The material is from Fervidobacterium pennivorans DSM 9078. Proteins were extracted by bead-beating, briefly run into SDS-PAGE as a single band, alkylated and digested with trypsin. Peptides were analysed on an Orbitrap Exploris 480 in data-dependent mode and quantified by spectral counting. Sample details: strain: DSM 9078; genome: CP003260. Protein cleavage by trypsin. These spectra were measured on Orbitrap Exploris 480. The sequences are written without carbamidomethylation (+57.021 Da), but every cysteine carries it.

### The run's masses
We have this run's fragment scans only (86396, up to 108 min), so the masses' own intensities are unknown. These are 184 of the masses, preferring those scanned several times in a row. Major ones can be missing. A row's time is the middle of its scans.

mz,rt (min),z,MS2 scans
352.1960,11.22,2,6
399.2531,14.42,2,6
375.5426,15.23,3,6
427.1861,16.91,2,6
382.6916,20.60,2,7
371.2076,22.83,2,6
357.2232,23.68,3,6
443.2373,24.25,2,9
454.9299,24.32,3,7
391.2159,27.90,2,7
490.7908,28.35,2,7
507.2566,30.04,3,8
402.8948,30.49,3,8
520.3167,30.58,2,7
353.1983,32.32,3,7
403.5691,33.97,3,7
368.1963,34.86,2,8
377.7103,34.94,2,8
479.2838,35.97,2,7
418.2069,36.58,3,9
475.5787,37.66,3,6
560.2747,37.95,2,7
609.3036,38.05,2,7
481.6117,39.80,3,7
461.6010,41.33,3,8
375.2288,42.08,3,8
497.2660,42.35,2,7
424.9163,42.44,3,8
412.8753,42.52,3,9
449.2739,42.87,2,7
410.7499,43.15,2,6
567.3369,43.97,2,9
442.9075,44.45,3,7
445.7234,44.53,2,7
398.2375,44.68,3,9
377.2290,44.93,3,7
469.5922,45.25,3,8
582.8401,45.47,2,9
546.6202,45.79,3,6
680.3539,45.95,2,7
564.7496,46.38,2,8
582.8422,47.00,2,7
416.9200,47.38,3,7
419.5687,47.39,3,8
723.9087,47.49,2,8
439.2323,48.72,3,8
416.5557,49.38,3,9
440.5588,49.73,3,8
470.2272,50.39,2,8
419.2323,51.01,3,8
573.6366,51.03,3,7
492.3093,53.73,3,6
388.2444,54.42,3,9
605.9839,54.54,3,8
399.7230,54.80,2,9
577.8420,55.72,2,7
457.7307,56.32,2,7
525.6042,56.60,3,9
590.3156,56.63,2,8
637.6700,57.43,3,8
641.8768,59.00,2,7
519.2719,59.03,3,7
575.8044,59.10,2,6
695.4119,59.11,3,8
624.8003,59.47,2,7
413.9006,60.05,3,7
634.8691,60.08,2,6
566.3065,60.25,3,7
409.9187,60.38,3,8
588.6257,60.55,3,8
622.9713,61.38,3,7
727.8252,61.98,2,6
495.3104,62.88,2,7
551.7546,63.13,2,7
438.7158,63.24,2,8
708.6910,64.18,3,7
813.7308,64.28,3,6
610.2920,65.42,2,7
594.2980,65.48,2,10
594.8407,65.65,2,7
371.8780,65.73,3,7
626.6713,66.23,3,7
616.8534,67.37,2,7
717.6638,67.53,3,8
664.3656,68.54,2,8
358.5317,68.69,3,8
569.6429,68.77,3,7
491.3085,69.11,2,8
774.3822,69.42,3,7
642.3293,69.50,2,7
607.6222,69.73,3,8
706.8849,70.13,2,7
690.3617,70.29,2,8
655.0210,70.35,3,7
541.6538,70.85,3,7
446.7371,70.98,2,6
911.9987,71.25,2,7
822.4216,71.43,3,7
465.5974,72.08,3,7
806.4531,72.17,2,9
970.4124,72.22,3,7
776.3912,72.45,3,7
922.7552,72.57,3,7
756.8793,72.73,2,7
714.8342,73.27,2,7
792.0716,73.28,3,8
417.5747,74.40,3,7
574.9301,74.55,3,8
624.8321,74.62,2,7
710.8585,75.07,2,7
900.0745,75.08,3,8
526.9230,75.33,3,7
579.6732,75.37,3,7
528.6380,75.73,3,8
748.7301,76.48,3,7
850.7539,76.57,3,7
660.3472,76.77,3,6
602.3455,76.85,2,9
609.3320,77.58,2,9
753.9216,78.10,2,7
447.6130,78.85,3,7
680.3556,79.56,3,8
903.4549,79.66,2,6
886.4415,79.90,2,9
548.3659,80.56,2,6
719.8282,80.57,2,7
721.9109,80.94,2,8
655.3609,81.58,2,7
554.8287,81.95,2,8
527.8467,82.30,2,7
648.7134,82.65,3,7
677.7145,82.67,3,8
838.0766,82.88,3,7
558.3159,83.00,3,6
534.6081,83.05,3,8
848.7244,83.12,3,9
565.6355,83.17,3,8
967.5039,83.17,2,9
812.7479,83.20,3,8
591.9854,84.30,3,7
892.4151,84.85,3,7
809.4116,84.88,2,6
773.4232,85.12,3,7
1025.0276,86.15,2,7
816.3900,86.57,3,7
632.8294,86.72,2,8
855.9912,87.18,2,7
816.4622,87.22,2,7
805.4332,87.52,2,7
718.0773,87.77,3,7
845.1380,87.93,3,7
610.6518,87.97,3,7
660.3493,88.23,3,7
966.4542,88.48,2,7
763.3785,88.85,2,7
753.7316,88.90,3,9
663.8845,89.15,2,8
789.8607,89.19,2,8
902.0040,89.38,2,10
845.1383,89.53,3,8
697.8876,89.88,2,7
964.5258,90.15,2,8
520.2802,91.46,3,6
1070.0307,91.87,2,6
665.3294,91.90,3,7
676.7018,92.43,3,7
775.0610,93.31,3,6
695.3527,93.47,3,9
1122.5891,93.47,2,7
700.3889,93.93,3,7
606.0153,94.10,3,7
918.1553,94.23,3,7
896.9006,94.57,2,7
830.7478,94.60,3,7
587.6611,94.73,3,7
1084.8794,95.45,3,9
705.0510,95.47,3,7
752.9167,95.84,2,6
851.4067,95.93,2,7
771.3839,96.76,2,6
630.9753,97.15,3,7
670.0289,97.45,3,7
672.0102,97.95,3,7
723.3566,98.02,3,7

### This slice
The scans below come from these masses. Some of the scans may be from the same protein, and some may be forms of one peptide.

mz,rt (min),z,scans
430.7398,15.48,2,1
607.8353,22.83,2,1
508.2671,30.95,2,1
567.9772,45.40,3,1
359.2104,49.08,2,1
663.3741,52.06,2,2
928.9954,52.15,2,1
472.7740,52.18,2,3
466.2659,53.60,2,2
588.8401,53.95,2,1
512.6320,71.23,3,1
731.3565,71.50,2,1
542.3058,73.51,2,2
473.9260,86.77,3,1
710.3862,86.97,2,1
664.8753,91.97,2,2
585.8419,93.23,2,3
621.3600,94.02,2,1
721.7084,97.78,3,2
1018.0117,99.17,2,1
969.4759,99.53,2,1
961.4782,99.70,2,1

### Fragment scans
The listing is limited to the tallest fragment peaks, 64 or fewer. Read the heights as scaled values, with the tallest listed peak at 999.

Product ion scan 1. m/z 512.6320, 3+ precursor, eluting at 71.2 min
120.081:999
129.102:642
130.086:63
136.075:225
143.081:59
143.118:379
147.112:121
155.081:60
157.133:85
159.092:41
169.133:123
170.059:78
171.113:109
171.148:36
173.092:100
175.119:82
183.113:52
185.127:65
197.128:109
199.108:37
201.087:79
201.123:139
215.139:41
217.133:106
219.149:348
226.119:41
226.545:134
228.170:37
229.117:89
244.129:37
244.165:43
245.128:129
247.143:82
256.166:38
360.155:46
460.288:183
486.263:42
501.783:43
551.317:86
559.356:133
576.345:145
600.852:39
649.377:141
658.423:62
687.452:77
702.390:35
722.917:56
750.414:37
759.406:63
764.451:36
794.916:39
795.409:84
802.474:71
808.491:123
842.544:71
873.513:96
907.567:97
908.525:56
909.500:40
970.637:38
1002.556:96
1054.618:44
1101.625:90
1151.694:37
Assigned peaks:
* 147.11 = y1+ +K
* 808.49 = y7+
* 907.57 = y8+ +V
* 1054.62 = y9+ +F
* 1151.69 = y10+ +P
* 576.35 = y10++
* 171.11 = b2+ +AV
* 129.10 = y1-H2O+
* 130.09 = y1-NH3+
* 143.12 = a2+
* 360.16 = internal DPF
* 120.08 = F immonium
* 136.08 = Y immonium
ID: AVVDPFVGKLSYIK
How sure: 90%
Source protein: Elongation factor G (Ferpe_0029, H9U9J8)

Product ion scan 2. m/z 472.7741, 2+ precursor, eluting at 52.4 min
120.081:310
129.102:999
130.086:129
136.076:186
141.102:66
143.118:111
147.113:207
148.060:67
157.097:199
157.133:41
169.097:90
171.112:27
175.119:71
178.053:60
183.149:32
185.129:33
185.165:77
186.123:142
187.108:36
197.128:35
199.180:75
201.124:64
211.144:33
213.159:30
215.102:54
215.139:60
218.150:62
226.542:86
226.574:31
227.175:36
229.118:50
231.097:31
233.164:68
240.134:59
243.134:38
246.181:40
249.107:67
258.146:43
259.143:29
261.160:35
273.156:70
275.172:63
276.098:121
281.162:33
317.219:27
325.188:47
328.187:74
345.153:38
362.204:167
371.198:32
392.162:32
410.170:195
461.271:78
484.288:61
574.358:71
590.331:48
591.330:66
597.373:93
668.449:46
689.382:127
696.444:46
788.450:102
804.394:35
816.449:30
Assigned peaks:
* 218.15 = y2+ +KA
* 275.17 = y3+ +G
* 362.20 = y4+ +S
* 461.27 = y5+ +V
* 574.36 = y6+ +L
* 689.38 = y7+ +D
* 788.45 = y8+ +V
* 157.10 = b2+ +GV
* 201.12 = y2-NH3+
* 258.15 = y3-NH3+
* 129.10 = a2+
* 273.16 = internal SGK
* 328.19 = internal VDL
ID: GVVDLVSGKA
How sure: 99%
Source protein: Elongation factor G (Ferpe_0029, H9U9J8)

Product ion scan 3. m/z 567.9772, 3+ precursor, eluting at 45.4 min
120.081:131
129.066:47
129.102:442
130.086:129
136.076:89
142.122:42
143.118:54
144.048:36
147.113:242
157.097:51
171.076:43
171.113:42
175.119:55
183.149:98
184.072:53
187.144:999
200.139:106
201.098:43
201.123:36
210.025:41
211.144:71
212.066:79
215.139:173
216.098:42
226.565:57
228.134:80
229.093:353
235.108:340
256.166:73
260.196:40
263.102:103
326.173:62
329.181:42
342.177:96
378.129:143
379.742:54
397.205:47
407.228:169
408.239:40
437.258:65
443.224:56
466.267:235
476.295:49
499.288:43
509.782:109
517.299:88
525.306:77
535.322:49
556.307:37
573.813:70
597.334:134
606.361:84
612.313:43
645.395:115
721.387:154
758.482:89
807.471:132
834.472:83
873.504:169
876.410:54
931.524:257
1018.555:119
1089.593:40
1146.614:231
Assigned peaks:
* 147.11 = y1+ +K
* 407.23 = y3+ +PY
* 535.32 = y4+ +K
* 606.36 = y5+ +A
* 721.39 = y6+ +D
* 834.47 = y7+ +L
* 931.52 = y8+ +P
* 466.27 = y8++
* 1018.56 = y9+ +S
* 509.78 = y9++
* 1089.59 = y10+ +A
* 1146.61 = y11+ +G
* 573.81 = y11++
* 215.14 = b2+ +TI
* 329.18 = b3+ +N
* 443.22 = b4+ +N
* 556.31 = b5+ +I
* 129.10 = y1-H2O+
* 130.09 = y1-NH3+
* 187.14 = a2+
* 129.07 = internal GA
* 143.12 = internal IG-CO
* 171.11 = internal IG
* 183.15 = internal PL-CO
* 200.14 = internal AK
* 201.10 = internal NN-CO
* 211.14 = internal PL
* 216.10 = internal GAS
* 228.13 = internal IN
* 229.09 = internal NN
* 326.17 = internal PLD
* 342.18 = internal INN
* 397.21 = internal PLDA
* 525.31 = internal PLDAK
* 136.08 = Y immonium
ID: TINNIGASPLDAKPYK
How sure: 99%
Source protein: Elongation factor G (Ferpe_0029, H9U9J8)

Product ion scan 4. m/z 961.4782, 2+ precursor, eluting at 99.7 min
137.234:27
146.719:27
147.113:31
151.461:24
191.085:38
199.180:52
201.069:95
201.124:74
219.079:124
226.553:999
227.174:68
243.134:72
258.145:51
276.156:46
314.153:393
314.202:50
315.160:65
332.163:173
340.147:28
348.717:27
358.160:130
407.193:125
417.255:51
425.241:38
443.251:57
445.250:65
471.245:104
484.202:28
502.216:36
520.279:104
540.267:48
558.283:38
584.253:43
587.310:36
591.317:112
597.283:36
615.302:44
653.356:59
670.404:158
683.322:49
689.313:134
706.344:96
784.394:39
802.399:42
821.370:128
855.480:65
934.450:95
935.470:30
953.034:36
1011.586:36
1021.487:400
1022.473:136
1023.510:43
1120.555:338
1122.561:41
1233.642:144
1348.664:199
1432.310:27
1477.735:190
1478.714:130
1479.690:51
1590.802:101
Assigned peaks:
* 147.11 = y1+ +K
* 276.16 = y2+ +E
* 407.19 = y3+ +M
* 520.28 = y4+ +L
* 591.32 = y5+ +A
* 706.34 = y6+ +D
* 821.37 = y7+ +D
* 934.45 = y8+ +L
* 1021.49 = y9+ +S
* 1120.56 = y10+ +V
* 1233.64 = y11+ +I
* 1348.66 = y12+ +D
* 1590.80 = y14+ +LE
* 219.08 = b2+ +MS
* 332.16 = b3+ +I
* 445.25 = b4+ +L
* 689.31 = b6+ +ED
* 802.40 = b7+ +I
* 258.15 = y2-H2O+
* 201.07 = b2-H2O+
* 314.15 = b3-H2O+
* 784.39 = b7-H2O+
* 191.09 = a2+
* 417.26 = a4+
* 199.18 = internal IL-CO
* 201.12 = internal SI
* 227.17 = internal IL
* 243.13 = internal LE
* 358.16 = internal LED
* 443.25 = internal SILE
* 471.25 = internal ILED
ID: MSILEDIVSLDDALMEK
How sure: 99%
Source protein: Elongation factor G (Ferpe_0029, H9U9J8)

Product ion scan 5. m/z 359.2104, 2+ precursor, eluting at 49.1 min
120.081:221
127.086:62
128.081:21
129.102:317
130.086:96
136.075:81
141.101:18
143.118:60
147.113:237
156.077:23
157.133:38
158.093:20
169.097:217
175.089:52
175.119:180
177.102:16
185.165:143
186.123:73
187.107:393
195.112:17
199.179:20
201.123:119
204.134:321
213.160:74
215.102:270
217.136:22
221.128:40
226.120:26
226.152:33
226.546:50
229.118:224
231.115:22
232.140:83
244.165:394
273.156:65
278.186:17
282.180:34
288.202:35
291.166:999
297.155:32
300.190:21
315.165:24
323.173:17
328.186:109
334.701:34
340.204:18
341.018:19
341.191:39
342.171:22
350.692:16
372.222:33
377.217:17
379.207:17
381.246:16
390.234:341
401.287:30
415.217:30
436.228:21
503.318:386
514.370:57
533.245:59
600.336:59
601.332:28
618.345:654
Assigned peaks:
* 147.11 = y1+ +K
* 204.13 = y2+ +G
* 291.17 = y3+ +S
* 390.23 = y4+ +V
* 503.32 = y5+ +L
* 618.35 = y6+ +D
* 215.10 = b2+ +VD
* 328.19 = b3+ +L
* 129.10 = y1-H2O+
* 130.09 = y1-NH3+
* 186.12 = y2-H2O+
* 273.16 = y3-H2O+
* 372.22 = y4-H2O+
* 600.34 = y6-H2O+
* 187.11 = a2+
* 300.19 = a3+
* 185.17 = internal LV-CO
* 201.12 = internal DL-CO
* 213.16 = internal LV
* 229.12 = internal DL
* 415.22 = internal DLVS
ID: VDLVSGK
How sure: 99%
Source protein: Elongation factor G (Ferpe_0029, H9U9J8)

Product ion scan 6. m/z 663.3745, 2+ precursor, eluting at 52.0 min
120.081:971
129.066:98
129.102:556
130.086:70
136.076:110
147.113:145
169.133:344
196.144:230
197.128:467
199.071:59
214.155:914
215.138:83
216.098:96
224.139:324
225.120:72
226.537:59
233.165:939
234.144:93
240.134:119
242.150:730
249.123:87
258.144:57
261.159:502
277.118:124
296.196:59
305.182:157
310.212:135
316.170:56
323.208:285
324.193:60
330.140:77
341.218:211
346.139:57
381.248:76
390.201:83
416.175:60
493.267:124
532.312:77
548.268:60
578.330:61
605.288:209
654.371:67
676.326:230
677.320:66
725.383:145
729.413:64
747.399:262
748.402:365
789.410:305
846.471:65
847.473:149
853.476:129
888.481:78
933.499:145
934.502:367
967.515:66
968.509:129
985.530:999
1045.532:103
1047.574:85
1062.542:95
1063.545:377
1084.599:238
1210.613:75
Assigned peaks:
* 261.16 = y2+ +KN
* 390.20 = y3+ +E
* 548.27 = y5+ +SA
* 605.29 = y6+ +G
* 676.33 = y7+ +A
* 789.41 = y8+ +L
* 888.48 = y9+ +V
* 985.53 = y10+ +P
* 493.27 = y10++
* 1084.60 = y11+ +V
* 242.15 = b2+ +QI
* 341.22 = b3+ +V
* 967.52 = y10-H2O+
* 968.51 = y10-NH3+
* 224.14 = b2-H2O+
* 323.21 = b3-H2O+
* 324.19 = b3-NH3+
* 1047.57 = b11-H2O+
* 214.16 = a2+
* 654.37 = parent-H2O++
* 129.07 = internal AG
* 169.13 = internal VP-CO
* 197.13 = internal VP
* 216.10 = internal AGS
* 240.13 = internal EK-H2O
* 258.14 = internal EK
* 296.20 = internal VPV
* 310.21 = internal IVP
* 381.25 = internal PVLA
ID: QIVPVLAGSAEKN
How sure: 99%
Source protein: Elongation factor G (Ferpe_0029, H9U9J8)

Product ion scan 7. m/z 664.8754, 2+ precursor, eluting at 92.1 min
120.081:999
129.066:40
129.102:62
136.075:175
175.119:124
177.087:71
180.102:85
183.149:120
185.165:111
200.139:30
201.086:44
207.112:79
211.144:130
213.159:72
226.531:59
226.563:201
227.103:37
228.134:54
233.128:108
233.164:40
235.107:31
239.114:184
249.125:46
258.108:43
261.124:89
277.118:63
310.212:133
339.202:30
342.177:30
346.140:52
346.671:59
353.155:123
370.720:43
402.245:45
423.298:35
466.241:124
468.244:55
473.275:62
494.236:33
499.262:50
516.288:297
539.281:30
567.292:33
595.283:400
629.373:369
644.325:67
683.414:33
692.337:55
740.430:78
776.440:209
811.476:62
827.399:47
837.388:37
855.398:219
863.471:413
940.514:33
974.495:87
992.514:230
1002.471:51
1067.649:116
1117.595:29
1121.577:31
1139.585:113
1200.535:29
Assigned peaks:
* 177.09 = y2+ +AS
* 644.33 = y7+
* 213.16 = b2+ +IV
* 310.21 = b3+ +P
* 423.30 = b4+ +I
* 185.17 = a2+
* 136.08 = Y immonium
ID: IVPIVYPIGAEAS
How sure: 45%
Source protein: Elongation factor G (Ferpe_0029, H9U9J8), if the peptide is right

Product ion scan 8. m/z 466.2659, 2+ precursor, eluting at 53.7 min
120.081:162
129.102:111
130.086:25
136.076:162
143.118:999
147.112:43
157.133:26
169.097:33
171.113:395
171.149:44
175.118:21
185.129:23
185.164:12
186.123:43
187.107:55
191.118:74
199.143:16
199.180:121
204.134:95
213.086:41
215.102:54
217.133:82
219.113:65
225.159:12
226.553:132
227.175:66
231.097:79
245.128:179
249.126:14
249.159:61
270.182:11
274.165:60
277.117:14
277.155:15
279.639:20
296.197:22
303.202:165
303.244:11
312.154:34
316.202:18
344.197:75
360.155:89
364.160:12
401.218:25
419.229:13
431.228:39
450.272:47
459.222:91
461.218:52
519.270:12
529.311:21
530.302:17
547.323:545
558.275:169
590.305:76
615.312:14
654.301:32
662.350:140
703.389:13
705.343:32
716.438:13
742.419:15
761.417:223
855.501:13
Relative to scan 1, the neutral mass is about 604.36 Da lighter. The peaks in common include scan 1's b2+ and y1+. Moved by the same mass, divided by the ion's charge: scan 1's y7+ to 204.13 (y2+ here), y8+ to 303.20 (y3+ here), y9+ to 450.27 (y4+ here), y10++ to 274.17 (y5++ here).
Assigned peaks:
* 147.11 = y1+ +K
* 204.13 = y2+ +G
* 303.20 = y3+ +V
* 450.27 = y4+ +F
* 547.32 = y5+ +P
* 274.17 = y5++
* 662.35 = y6+ +D
* 761.42 = y7+ +V
* 171.11 = b2+ +AV
* 270.18 = b3+ +V
* 129.10 = y1-H2O+
* 130.09 = y1-NH3+
* 186.12 = y2-H2O+
* 187.11 = y2-NH3+
* 143.12 = a2+
* 171.15 = internal VV-CO
* 199.14 = internal VV
* 213.09 = internal DP
* 215.10 = internal VD
* 217.13 = internal PF-CO
* 245.13 = internal PF
* 312.15 = internal VDP
* 344.20 = internal PFV
* 360.16 = internal DPF
* 401.22 = internal PFVG
* 459.22 = internal VDPF
* 120.08 = F immonium
ID: AVVDPFVGK
How sure: 99%
Source protein: Elongation factor G (Ferpe_0029, H9U9J8)

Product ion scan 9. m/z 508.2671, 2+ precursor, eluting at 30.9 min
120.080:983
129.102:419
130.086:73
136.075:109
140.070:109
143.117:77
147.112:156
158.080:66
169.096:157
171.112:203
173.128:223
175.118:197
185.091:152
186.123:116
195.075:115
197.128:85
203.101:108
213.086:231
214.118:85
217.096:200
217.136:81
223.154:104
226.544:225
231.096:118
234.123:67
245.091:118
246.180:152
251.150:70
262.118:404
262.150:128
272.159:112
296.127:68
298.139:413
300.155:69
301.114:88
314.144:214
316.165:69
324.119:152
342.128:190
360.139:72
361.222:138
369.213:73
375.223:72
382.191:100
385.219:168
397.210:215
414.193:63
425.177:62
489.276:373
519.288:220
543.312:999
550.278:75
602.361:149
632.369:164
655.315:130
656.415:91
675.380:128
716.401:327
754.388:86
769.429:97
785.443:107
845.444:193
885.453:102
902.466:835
Assigned peaks:
* 147.11 = y1+ +K
* 246.18 = y2+ +V
* 375.22 = y3+ +E
* 543.31 = y5+ +PA
* 272.16 = y5++
* 785.44 = y7+ +EI
* 231.10 = b2+ +ET
* 360.14 = b3+ +E
* 129.10 = y1-H2O+
* 130.09 = y1-NH3+
* 213.09 = b2-H2O+
* 342.13 = b3-H2O+
* 203.10 = a2+
* 298.14 = internal PAE
* 397.21 = internal PAEV
ID: ETEIPAEVK
How sure: 99%
Source protein: Elongation factor G (Ferpe_0029, H9U9J8)
Another precursor seems to contribute: IGENIQVSR, 2+, precursor 508.28. Ions: b2+ 171.11, y1+ 175.12, y2+ 262.15, b3+ 300.16, b4+ 414.19, y4+ 489.28, y5+ 602.36, y6+ 716.40, y7+ 845.44, y8+ 902.47

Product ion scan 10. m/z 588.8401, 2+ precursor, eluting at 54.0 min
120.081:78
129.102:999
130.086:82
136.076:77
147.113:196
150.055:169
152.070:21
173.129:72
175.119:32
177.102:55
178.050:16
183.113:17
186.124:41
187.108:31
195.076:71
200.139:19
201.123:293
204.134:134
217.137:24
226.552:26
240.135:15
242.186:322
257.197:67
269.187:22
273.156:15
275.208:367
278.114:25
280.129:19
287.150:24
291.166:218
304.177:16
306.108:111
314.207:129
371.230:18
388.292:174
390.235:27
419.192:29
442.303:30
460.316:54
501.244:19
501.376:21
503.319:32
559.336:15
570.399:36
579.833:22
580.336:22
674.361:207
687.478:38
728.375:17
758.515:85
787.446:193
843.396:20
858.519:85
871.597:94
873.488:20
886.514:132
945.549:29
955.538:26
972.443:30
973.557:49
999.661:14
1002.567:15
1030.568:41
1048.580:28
Against scan 5, the neutral mass is about 459.26 Da heavier. The peaks in common include scan 5's y1+, y2+, y3+, y4+ and y5+. Shifted by that mass: scan 5's b2+ to 674.36 (b6+ here), b3+ to 787.45 (b7+ here).
Assigned peaks:
* 147.11 = y1+ +K
* 204.13 = y2+ +G
* 291.17 = y3+ +S
* 390.24 = y4+ +V
* 503.32 = y5+ +L
* 304.18 = b2+ +FR
* 559.34 = b5+ +GVV
* 674.36 = b6+ +D
* 787.45 = b7+ +L
* 886.51 = b8+ +V
* 1030.57 = b10+ +SG
* 129.10 = y1-H2O+
* 130.09 = y1-NH3+
* 186.12 = y2-H2O+
* 187.11 = y2-NH3+
* 273.16 = y3-H2O+
* 287.15 = b2-NH3+
* 955.54 = b9-H2O+
* 858.52 = a8+
* 1002.57 = a10+
* 579.83 = parent-H2O++
* 120.08 = F immonium
* 580.34 = parent-H2O++ 13C
ID: FRGVVDLVSGK
How sure: 99%
Source protein: Elongation factor G (Ferpe_0029, H9U9J8)

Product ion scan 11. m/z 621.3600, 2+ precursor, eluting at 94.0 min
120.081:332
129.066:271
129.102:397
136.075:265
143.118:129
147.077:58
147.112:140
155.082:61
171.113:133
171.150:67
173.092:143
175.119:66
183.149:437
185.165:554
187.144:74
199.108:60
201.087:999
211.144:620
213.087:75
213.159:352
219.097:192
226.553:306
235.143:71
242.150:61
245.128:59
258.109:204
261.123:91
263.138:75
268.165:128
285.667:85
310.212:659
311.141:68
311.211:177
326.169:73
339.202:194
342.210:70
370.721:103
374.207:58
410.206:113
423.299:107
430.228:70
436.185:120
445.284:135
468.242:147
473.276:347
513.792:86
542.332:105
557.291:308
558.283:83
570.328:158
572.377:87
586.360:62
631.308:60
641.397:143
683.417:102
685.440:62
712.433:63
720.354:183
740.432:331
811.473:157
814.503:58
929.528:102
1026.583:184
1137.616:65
Assigned peaks:
* 219.10 = y2+ +EA
* 557.29 = y6+
* 720.35 = y7+ +Y
* 213.16 = b2+ +IV
* 310.21 = b3+ +P
* 423.30 = b4+ +I
* 201.09 = y2-H2O+
* 185.17 = a2+
* 242.15 = internal IGA
* 258.11 = internal GAE
* 268.17 = internal PIG
* 339.20 = internal PIGA
* 374.21 = internal YPI
* 468.24 = internal PIGAE
* 473.28 = internal PIVY
* 570.33 = internal PIVYP
* 136.08 = Y immonium
ID: IVPIVYPIGAEA
How sure: 99%
Source protein: Elongation factor G (Ferpe_0029, H9U9J8)

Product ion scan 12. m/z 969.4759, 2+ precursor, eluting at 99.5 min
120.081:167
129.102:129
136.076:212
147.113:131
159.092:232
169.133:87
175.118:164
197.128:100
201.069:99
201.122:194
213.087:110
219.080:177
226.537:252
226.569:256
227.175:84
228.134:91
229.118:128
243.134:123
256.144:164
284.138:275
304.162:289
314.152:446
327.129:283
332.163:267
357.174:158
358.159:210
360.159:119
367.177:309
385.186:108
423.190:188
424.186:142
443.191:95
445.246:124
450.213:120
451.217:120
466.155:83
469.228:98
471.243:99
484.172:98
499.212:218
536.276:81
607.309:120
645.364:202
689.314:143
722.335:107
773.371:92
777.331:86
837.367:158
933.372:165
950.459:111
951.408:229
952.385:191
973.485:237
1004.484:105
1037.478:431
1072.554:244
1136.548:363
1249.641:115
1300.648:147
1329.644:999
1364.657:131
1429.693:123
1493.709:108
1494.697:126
Against scan 4, this peptide measures about 16.00 Da heavier. Recurring here: that scan's b2+, b3+, b4+, b6+ and y1+. Shifted by that mass: scan 4's y3+ to 423.19, y4+ to 536.28, y5+ to 607.31, y6+ to 722.34, y7+ to 837.37.
Assigned peaks:
* 147.11 = y1+ +K
* 423.19 = y3+ +M(ox)E
* 536.28 = y4+ +L
* 607.31 = y5+ +A
* 722.34 = y6+ +D
* 837.37 = y7+ +D
* 950.46 = y8+ +L
* 1037.48 = y9+ +S
* 1136.55 = y10+ +V
* 1249.64 = y11+ +I
* 1364.66 = y12+ +D
* 1493.71 = y13+ +E
* 219.08 = b2+ +MS
* 332.16 = b3+ +I
* 445.25 = b4+ +L
* 689.31 = b6+ +ED
* 129.10 = y1-H2O+
* 773.37 = y7-CH4SO+
* 973.49 = y9-CH4SO+
* 1072.55 = y10-CH4SO+
* 201.07 = b2-H2O+
* 314.15 = b3-H2O+
* 358.16 = internal LED
* 471.24 = internal ILED
ID: MSILEDIVSLDDALM(ox)EK
How sure: 99%
Source protein: Elongation factor G (Ferpe_0029, H9U9J8)

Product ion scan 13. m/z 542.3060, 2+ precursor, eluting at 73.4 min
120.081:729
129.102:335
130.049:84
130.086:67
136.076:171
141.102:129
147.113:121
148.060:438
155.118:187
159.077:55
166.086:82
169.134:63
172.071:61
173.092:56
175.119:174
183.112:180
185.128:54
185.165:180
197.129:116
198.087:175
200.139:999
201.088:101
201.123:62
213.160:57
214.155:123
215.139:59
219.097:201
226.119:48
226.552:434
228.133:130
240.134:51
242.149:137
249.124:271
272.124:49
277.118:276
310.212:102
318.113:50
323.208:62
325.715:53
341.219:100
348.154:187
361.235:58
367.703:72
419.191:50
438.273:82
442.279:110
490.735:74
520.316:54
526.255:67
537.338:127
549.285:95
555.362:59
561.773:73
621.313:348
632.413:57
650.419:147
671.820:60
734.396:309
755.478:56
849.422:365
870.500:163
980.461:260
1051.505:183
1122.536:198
Compared with scan 6, this peptide measures about 242.14 Da lighter. Recurring here: that scan's b2+ and b3+. Shifted by that mass: that scan's y3+ to 148.06 (y1+ here).
Assigned peaks:
* 148.06 = y1+ +E
* 219.10 = y2+ +A
* 242.15 = b2+ +QI
* 341.22 = b3+ +V
* 438.27 = b4+ +P
* 537.34 = b5+ +V
* 650.42 = b6+ +L
* 130.05 = y1-H2O+
* 201.09 = y2-H2O+
* 323.21 = b3-H2O+
* 520.32 = b5-NH3+
* 632.41 = b6-H2O+
* 214.16 = a2+
ID: QIVPVLAGSAE
How sure: 99%
Source protein: Elongation factor G (Ferpe_0029, H9U9J8)

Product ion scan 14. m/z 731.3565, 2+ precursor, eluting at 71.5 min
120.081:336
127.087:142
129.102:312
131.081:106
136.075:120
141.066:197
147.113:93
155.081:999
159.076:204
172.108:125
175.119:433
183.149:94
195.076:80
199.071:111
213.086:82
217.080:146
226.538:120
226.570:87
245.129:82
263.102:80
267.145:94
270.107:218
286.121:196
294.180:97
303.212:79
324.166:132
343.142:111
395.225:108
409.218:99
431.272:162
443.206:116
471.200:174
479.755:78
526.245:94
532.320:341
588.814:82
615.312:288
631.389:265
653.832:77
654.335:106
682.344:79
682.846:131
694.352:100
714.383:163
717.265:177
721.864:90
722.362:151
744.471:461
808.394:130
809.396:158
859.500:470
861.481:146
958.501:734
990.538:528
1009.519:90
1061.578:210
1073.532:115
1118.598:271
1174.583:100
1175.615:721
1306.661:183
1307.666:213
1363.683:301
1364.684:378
Assigned peaks:
* 147.11 = y1+ +K
* 294.18 = y2+ +F
* 395.23 = y3+ +T
* 615.31 = y5+ +GY
* 714.38 = y6+ +V
* 958.50 = y8+ +PF
* 479.76 = y8++
* 1073.53 = y9+ +D
* 1174.58 = y10+ +T
* 159.08 = b2+ +AS
* 129.10 = y1-H2O+
* 141.07 = b2-H2O+
* 270.11 = b3-H2O+
* 131.08 = a2+
* 120.08 = F immonium
* 136.08 = Y immonium
ID: ASETDPFVGYTFK
How sure: 90%
Source protein: Elongation factor G (Ferpe_0029, H9U9J8)

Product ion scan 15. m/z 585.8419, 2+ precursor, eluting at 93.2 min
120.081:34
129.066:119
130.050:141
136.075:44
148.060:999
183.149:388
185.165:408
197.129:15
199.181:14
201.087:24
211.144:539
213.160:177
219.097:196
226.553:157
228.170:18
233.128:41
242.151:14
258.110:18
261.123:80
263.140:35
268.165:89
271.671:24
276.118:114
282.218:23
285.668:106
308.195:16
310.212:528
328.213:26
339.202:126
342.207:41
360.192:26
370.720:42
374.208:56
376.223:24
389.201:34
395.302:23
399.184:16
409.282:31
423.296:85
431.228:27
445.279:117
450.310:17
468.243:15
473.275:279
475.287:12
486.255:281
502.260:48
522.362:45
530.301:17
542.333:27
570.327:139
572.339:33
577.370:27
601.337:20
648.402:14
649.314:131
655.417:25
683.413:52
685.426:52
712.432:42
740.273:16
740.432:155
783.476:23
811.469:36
Against scan 11, this peptide measures about 71.04 Da lighter. The peaks in common include that scan's b2+, b3+ and b4+. Shifted by that mass: scan 11's y2+ to 148.06 (y1+ here), y6+ to 486.26 (y5+ here), y7+ to 649.31 (y6+ here).
Assigned peaks:
* 148.06 = y1+ +E
* 219.10 = y2+ +A
* 276.12 = y3+ +G
* 389.20 = y4+ +I
* 486.26 = y5+ +P
* 649.31 = y6+ +Y
* 213.16 = b2+ +IV
* 310.21 = b3+ +P
* 423.30 = b4+ +I
* 522.36 = b5+ +V
* 685.43 = b6+ +Y
* 130.05 = y1-H2O+
* 201.09 = y2-H2O+
* 258.11 = y3-H2O+
* 468.24 = y5-H2O+
* 185.17 = a2+
* 282.22 = a3+
* 395.30 = a4+
* 129.07 = internal GA
* 183.15 = internal PI-CO
* 197.13 = internal VP
* 211.14 = internal PI
* 233.13 = internal YP-CO
* 242.15 = internal IGA
* 261.12 = internal YP
* 263.14 = internal VY
* 268.17 = internal PIG
* 339.20 = internal PIGA
* 360.19 = internal VYP
* 374.21 = internal YPI
* 376.22 = internal IVY
* 409.28 = internal VPIV
* 431.23 = internal YPIG
* 473.28 = internal PIVY
* 570.33 = internal PIVYP
* 683.41 = internal PIVYPI
* 136.08 = Y immonium
ID: IVPIVYPIGAE
How sure: 99%
Source protein: Elongation factor G (Ferpe_0029, H9U9J8)

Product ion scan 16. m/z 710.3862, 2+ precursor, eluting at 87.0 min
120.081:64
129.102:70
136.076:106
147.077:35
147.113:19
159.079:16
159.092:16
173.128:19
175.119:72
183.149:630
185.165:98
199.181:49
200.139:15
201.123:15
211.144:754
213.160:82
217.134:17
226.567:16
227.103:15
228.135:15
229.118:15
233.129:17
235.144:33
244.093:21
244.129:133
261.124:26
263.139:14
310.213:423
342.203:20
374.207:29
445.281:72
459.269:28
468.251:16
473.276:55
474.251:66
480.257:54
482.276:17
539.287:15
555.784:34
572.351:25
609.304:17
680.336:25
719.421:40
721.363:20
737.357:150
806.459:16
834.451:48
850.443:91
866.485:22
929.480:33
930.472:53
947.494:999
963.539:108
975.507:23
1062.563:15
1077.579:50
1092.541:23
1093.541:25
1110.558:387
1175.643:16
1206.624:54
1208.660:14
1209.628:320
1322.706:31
Assigned peaks:
* 175.12 = y1+ +R
* 480.26 = y4+ +ASF
* 609.30 = y5+ +E
* 680.34 = y6+ +A
* 737.36 = y7+ +G
* 850.44 = y8+ +I
* 947.49 = y9+ +P
* 474.25 = y9++
* 1110.56 = y10+ +Y
* 555.78 = y10++
* 1209.63 = y11+ +V
* 1322.71 = y12+ +I
* 211.14 = b2+ +PI
* 310.21 = b3+ +V
* 473.28 = b4+ +Y
* 929.48 = y9-H2O+
* 930.47 = y9-NH3+
* 1092.54 = y10-H2O+
* 1093.54 = y10-NH3+
* 183.15 = a2+
* 445.28 = a4+
* 185.17 = internal IV-CO
* 213.16 = internal IV
* 233.13 = internal YP-CO
* 235.14 = internal VY-CO
* 261.12 = internal YP
* 263.14 = internal VY
* 374.21 = internal YPI
* 120.08 = F immonium
* 136.08 = Y immonium
ID: PIVYPIGAEASFR
How sure: 99%
Source protein: Elongation factor G (Ferpe_0029, H9U9J8)

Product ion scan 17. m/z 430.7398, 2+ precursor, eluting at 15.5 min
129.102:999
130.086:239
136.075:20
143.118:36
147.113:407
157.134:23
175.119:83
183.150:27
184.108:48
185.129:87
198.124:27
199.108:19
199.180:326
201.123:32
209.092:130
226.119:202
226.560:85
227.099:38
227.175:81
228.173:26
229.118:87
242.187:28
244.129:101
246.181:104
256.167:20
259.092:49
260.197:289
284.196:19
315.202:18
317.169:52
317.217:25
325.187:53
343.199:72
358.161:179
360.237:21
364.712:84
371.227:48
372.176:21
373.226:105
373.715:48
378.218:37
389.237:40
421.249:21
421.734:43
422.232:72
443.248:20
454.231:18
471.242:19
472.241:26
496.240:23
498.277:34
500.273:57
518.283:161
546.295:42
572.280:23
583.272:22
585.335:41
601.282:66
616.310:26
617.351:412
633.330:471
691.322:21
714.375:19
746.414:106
Assigned peaks:
* 147.11 = y1+ +K
* 260.20 = y2+ +I
* 389.24 = y3+ +E
* 518.28 = y4+ +E
* 617.35 = y5+ +V
* 373.23 = y6++ +K
* 244.13 = b2+ +DK
* 343.20 = b3+ +V
* 472.24 = b4+ +E
* 601.28 = b5+ +E
* 129.10 = y1-H2O+
* 130.09 = y1-NH3+
* 242.19 = y2-H2O+
* 371.23 = y3-H2O+
* 500.27 = y4-H2O+
* 364.71 = y6-NH3++
* 226.12 = b2-H2O+
* 325.19 = b3-H2O+
* 454.23 = b4-H2O+
* 583.27 = b5-H2O+
* 315.20 = a3+
* 421.73 = parent-H2O++
* 201.12 = internal VE-CO
* 228.17 = internal KV
* 229.12 = internal VE
* 259.09 = internal EE
* 358.16 = internal VEE
* 372.18 = internal EEI
* 471.24 = internal VEEI
ID: DKVEEIK
How sure: 99%
Source protein: Elongation factor G (Ferpe_0029, H9U9J8)

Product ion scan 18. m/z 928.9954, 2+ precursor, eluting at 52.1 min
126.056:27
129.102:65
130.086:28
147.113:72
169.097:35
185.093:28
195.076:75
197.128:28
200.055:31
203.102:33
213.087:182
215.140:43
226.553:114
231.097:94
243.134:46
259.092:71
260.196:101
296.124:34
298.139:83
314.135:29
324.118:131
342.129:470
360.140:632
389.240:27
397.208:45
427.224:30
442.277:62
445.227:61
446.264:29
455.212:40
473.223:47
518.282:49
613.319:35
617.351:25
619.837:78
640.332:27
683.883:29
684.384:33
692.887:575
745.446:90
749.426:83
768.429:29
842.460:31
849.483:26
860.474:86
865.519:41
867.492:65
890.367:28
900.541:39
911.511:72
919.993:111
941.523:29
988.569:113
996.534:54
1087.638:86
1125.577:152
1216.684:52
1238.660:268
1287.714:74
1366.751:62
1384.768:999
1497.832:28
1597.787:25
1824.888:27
Against scan 9, the neutral mass is about 841.46 Da heavier. Recurring here: that scan's b2+, b3+ and y1+. Shifted by that mass, divided by the ion's charge: that scan's y2+ to 1087.64 (y9+ here), y3+ to 1216.68 (y10+ here), y5+ to 1384.77 (y12+ here), y5++ to 692.89 (y12++ here).
Assigned peaks:
* 147.11 = y1+ +K
* 260.20 = y2+ +I
* 389.24 = y3+ +E
* 518.28 = y4+ +E
* 617.35 = y5+ +V
* 745.45 = y6+ +K
* 860.47 = y7+ +D
* 988.57 = y8+ +K
* 1087.64 = y9+ +V
* 1216.68 = y10+ +E
* 1287.71 = y11+ +A
* 1384.77 = y12+ +P
* 692.89 = y12++
* 749.43 = y13++ +I
* 231.10 = b2+ +ET
* 360.14 = b3+ +E
* 473.22 = b4+ +I
* 1597.79 = b14+
* 129.10 = y1-H2O+
* 130.09 = y1-NH3+
* 842.46 = y7-H2O+
* 1366.75 = y12-H2O+
* 683.88 = y12-H2O++
* 213.09 = b2-H2O+
* 342.13 = b3-H2O+
* 455.21 = b4-H2O+
* 203.10 = a2+
* 445.23 = a4+
* 919.99 = parent-H2O++
* 169.10 = internal PA
* 215.14 = internal EI-CO
* 243.13 = internal EI
* 259.09 = internal EE
* 298.14 = internal PAE
* 397.21 = internal PAEV
* 640.33 = internal PAEVKD
* 684.38 = y12-H2O++ 13C
ID: ETEIPAEVKDKVEEIK
How sure: 99%
Source protein: Elongation factor G (Ferpe_0029, H9U9J8)

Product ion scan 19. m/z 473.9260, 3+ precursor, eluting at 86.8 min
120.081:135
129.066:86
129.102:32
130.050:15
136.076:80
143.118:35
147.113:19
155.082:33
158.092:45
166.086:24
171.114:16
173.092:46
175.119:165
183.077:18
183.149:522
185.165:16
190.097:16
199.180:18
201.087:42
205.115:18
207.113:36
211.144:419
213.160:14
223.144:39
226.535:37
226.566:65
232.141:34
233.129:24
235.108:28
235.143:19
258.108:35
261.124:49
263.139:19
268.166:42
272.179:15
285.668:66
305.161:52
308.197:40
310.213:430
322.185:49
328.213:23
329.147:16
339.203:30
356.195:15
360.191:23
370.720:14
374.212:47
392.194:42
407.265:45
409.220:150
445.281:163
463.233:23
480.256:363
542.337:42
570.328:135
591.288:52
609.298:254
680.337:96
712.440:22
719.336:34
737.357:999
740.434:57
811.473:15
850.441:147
Same neutral mass as scan 16, at another charge and at about the same time. Shared peaks include that scan's b2+, b3+, y1+, y4+, y5+, y6+, y7+ and y8+.
Assigned peaks:
* 175.12 = y1+ +R
* 322.19 = y2+ +F
* 409.22 = y3+ +S
* 205.12 = y3++
* 480.26 = y4+ +A
* 609.30 = y5+ +E
* 680.34 = y6+ +A
* 737.36 = y7+ +G
* 850.44 = y8+ +I
* 211.14 = b2+ +PI
* 310.21 = b3+ +V
* 570.33 = b5+ +YP
* 740.43 = b7+ +IG
* 811.47 = b8+ +A
* 158.09 = y1-NH3+
* 305.16 = y2-NH3+
* 392.19 = y3-NH3+
* 463.23 = y4-NH3+
* 591.29 = y5-H2O+
* 183.15 = a2+
* 542.34 = a5+
* 712.44 = a7+
* 129.07 = internal GA
* 143.12 = internal IG-CO
* 171.11 = internal IG
* 173.09 = internal AE-CO
* 183.08 = internal AE-H2O
* 185.17 = internal IV-CO
* 201.09 = internal AE
* 207.11 = internal SF-CO
* 213.16 = internal IV
* 233.13 = internal YP-CO
* 235.11 = internal SF
* 235.14 = internal VY-CO
* 258.11 = internal GAE
* 261.12 = internal YP
* 263.14 = internal VY
* 268.17 = internal PIG
* 329.15 = internal GAEA
* 339.20 = internal PIGA
* 360.19 = internal VYP
* 120.08 = F immonium
* 136.08 = Y immonium
ID: PIVYPIGAEASFR
How sure: 98%
Source protein: Elongation factor G (Ferpe_0029, H9U9J8)

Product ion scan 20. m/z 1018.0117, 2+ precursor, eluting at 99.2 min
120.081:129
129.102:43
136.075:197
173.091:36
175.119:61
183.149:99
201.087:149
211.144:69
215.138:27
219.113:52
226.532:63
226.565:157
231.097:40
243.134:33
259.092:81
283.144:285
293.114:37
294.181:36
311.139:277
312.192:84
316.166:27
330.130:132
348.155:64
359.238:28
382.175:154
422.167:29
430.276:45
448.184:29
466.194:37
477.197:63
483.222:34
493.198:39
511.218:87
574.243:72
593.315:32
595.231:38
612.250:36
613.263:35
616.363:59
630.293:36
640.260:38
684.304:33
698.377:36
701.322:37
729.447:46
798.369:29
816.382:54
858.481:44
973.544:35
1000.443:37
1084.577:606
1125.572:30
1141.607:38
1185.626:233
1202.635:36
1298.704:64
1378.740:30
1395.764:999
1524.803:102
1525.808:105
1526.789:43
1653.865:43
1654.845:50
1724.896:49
Assigned peaks:
* 175.12 = y1+ +R
* 359.24 = y3+ +AL
* 430.28 = y4+ +A
* 616.36 = y5+ +W
* 729.45 = y6+ +L
* 858.48 = y7+ +E
* 1084.58 = y9+ +PE
* 1185.63 = y10+ +T
* 593.32 = y10++
* 1298.70 = y11+ +I
* 1395.76 = y12+ +P
* 698.38 = y12++
* 1524.80 = y13+ +E
* 1653.87 = y14+ +E
* 1724.90 = y15+ +A
* 311.14 = b2+ +YF
* 382.18 = b3+ +A
* 511.22 = b4+ +E
* 640.26 = b5+ +E
* 1378.74 = y12-NH3+
* 283.14 = a2+
* 483.22 = a4+
* 173.09 = internal AE-CO
* 183.15 = internal PI-CO
* 201.09 = internal AE
* 211.14 = internal PI
* 215.14 = internal IT
* 219.11 = internal FA
* 231.10 = internal EE-CO
* 243.13 = internal EL
* 259.09 = internal EE
* 294.18 = internal PIT-H2O
* 312.19 = internal PIT
* 330.13 = internal AEE
* 348.16 = internal FAE
* 477.20 = internal FAEE
* 120.08 = F immonium
* 136.08 = Y immonium
* 1525.81 = y13+ 13C
ID: YFAEEPITPEELWAALR
How sure: 99%
Source protein: Elongation factor G (Ferpe_0029, H9U9J8)

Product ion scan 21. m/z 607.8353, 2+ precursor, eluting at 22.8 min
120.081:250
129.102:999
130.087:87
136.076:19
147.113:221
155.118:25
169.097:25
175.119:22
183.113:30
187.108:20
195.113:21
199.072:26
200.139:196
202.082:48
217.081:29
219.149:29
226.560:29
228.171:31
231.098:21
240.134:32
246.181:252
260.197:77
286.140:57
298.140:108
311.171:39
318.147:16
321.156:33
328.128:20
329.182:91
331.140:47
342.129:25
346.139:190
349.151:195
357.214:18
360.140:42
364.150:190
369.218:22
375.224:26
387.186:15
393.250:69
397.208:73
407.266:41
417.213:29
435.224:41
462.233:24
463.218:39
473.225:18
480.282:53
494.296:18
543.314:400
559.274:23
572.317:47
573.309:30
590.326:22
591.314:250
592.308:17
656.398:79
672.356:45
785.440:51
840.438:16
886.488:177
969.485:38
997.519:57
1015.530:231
Relative to scan 9, the neutral mass is about 199.14 Da heavier. Recurring here: scan 9's y1+, y2+, y3+, y5+ and y7+. Moved by the same mass: scan 9's b3+ to 559.27 (b5+ here).
Assigned peaks:
* 147.11 = y1+ +K
* 246.18 = y2+ +V
* 375.22 = y3+ +E
* 543.31 = y5+ +PA
* 656.40 = y6+ +I
* 785.44 = y7+ +E
* 886.49 = y8+ +T
* 1015.53 = y9+ +E
* 572.32 = y10++ +K
* 200.14 = b2+ +AK
* 329.18 = b3+ +E
* 559.27 = b5+ +TE
* 672.36 = b6+ +I
* 840.44 = b8+ +PA
* 969.49 = b9+ +E
* 129.10 = y1-H2O+
* 130.09 = y1-NH3+
* 228.17 = y2-H2O+
* 357.21 = y3-H2O+
* 997.52 = y9-H2O+
* 183.11 = b2-NH3+
* 311.17 = b3-H2O+
* 298.14 = internal PAE
* 342.13 = internal ETE-H2O
* 360.14 = internal ETE
* 397.21 = internal PAEV
* 473.23 = internal ETEI
ID: AKETEIPAEVK
How sure: 99%
Source protein: Elongation factor G (Ferpe_0029, H9U9J8)

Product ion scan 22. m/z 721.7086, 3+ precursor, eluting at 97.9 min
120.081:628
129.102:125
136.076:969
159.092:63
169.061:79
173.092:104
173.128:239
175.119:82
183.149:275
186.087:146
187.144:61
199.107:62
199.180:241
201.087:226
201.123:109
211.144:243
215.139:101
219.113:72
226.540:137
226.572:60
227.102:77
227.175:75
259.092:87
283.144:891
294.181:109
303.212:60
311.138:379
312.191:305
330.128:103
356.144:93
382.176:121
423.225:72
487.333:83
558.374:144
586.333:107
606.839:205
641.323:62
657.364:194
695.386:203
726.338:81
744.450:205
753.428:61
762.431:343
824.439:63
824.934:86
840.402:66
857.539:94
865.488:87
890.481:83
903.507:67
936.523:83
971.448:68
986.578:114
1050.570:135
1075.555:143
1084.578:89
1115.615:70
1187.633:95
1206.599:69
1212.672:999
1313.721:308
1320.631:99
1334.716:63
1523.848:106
Compared with scan 20, the neutral mass is about 128.10 Da heavier. Shared peaks include that scan's b2+ and b3+. Shifted by that mass: that scan's y1+ to 303.21 (y2+ here), y3+ to 487.33 (y4+ here), y4+ to 558.37 (y5+ here), y5+ to 744.45 (y6+ here), y6+ to 857.54 (y7+ here).
Assigned peaks:
* 303.21 = y2+ +RK
* 487.33 = y4+ +AL
* 558.37 = y5+ +A
* 744.45 = y6+ +W
* 857.54 = y7+ +L
* 986.58 = y8+ +E
* 1115.62 = y9+ +E
* 1212.67 = y10+ +P
* 606.84 = y10++
* 1313.72 = y11+ +T
* 657.36 = y11++
* 1523.85 = y13+ +PI
* 762.43 = y13++
* 311.14 = b2+ +YF
* 382.18 = b3+ +A
* 129.10 = y1-H2O+
* 753.43 = y13-H2O++
* 283.14 = a2+
* 173.09 = internal AE-CO
* 183.15 = internal PI-CO
* 187.14 = internal IT-CO
* 199.11 = internal TP
* 201.09 = internal AE
* 211.14 = internal PI
* 215.14 = internal IT
* 219.11 = internal FA
* 227.10 = internal EP
* 259.09 = internal EE
* 294.18 = internal PIT-H2O
* 312.19 = internal PIT
* 330.13 = internal AEE
* 356.14 = internal EEP
* 120.08 = F immonium
* 136.08 = Y immonium
* 159.09 = W immonium
ID: YFAEEPITPEELWAALRK
How sure: 99%
Source protein: Elongation factor G (Ferpe_0029, H9U9J8)

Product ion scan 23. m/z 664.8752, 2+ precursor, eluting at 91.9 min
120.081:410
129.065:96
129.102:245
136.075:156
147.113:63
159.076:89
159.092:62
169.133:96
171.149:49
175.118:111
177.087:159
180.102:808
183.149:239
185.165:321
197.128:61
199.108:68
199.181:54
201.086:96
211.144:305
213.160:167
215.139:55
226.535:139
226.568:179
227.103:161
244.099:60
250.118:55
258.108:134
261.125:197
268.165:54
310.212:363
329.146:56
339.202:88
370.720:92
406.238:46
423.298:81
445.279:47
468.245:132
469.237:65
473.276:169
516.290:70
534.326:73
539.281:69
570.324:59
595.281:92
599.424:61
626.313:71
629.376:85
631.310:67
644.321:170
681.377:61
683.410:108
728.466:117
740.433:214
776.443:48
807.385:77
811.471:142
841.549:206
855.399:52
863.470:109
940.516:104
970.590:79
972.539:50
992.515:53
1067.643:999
Compared with scan 11, the neutral mass is about 87.03 Da heavier. Shared peaks include that scan's b2+, b3+ and b4+. Shifted by that mass: that scan's y6+ to 644.32 (y7+ here), y7+ to 807.39 (y8+ here).
Assigned peaks:
* 177.09 = y2+ +AS
* 644.32 = y7+
* 807.39 = y8+ +Y
* 213.16 = b2+ +IV
* 310.21 = b3+ +P
* 423.30 = b4+ +I
* 159.08 = y2-H2O+
* 626.31 = y7-H2O+
* 185.17 = a2+
* 136.08 = Y immonium
ID: IVPIVYPIGAEAS
How sure: 99%
Source protein: Elongation factor G (Ferpe_0029, H9U9J8)

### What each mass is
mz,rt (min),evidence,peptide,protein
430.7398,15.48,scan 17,DKVEEIK,Elongation factor G (H9U9J8)
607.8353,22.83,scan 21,AKETEIPAEVK,Elongation factor G (H9U9J8)
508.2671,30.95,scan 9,ETEIPAEVK,Elongation factor G (H9U9J8)
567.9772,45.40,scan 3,TINNIGASPLDAKPYK,Elongation factor G (H9U9J8)
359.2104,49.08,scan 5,VDLVSGK,Elongation factor G (H9U9J8)
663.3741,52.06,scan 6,QIVPVLAGSAEKN,Elongation factor G (H9U9J8)
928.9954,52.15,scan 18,ETEIPAEVKDKVEEIK,Elongation factor G (H9U9J8)
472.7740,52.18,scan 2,GVVDLVSGKA,Elongation factor G (H9U9J8)
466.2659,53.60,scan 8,AVVDPFVGK,Elongation factor G (H9U9J8)
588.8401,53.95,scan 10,FRGVVDLVSGK,Elongation factor G (H9U9J8)
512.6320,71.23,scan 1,AVVDPFVGKLSYIK,Elongation factor G (H9U9J8)
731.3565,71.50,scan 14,ASETDPFVGYTFK,Elongation factor G (H9U9J8)
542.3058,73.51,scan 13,QIVPVLAGSAE,Elongation factor G (H9U9J8)
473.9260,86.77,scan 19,PIVYPIGAEASFR,Elongation factor G (H9U9J8)
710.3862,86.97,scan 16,PIVYPIGAEASFR,Elongation factor G (H9U9J8)
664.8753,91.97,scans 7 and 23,IVPIVYPIGAEAS,Elongation factor G (H9U9J8)
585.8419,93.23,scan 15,IVPIVYPIGAE,Elongation factor G (H9U9J8)
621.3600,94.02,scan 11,IVPIVYPIGAEA,Elongation factor G (H9U9J8)
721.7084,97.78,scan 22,YFAEEPITPEELWAALRK,Elongation factor G (H9U9J8)
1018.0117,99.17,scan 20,YFAEEPITPEELWAALR,Elongation factor G (H9U9J8)
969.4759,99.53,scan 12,MSILEDIVSLDDALM(ox)EK,Elongation factor G (H9U9J8)
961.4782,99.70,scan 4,MSILEDIVSLDDALMEK,Elongation factor G (H9U9J8)

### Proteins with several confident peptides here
- Scans 1, 2, 3, 4, 5, 6, 8, 9, 10, 11, 12, 13, 14, 15, 16, 17, 18, 19, 20, 21, 22 and 23: 20 peptides of Elongation factor G (Ferpe_0029, H9U9J8). These scans cover residues 148-172, 180-232, 238-250, 259-274 and 287-313 of its 685 residues. Scan 7 may belong here too.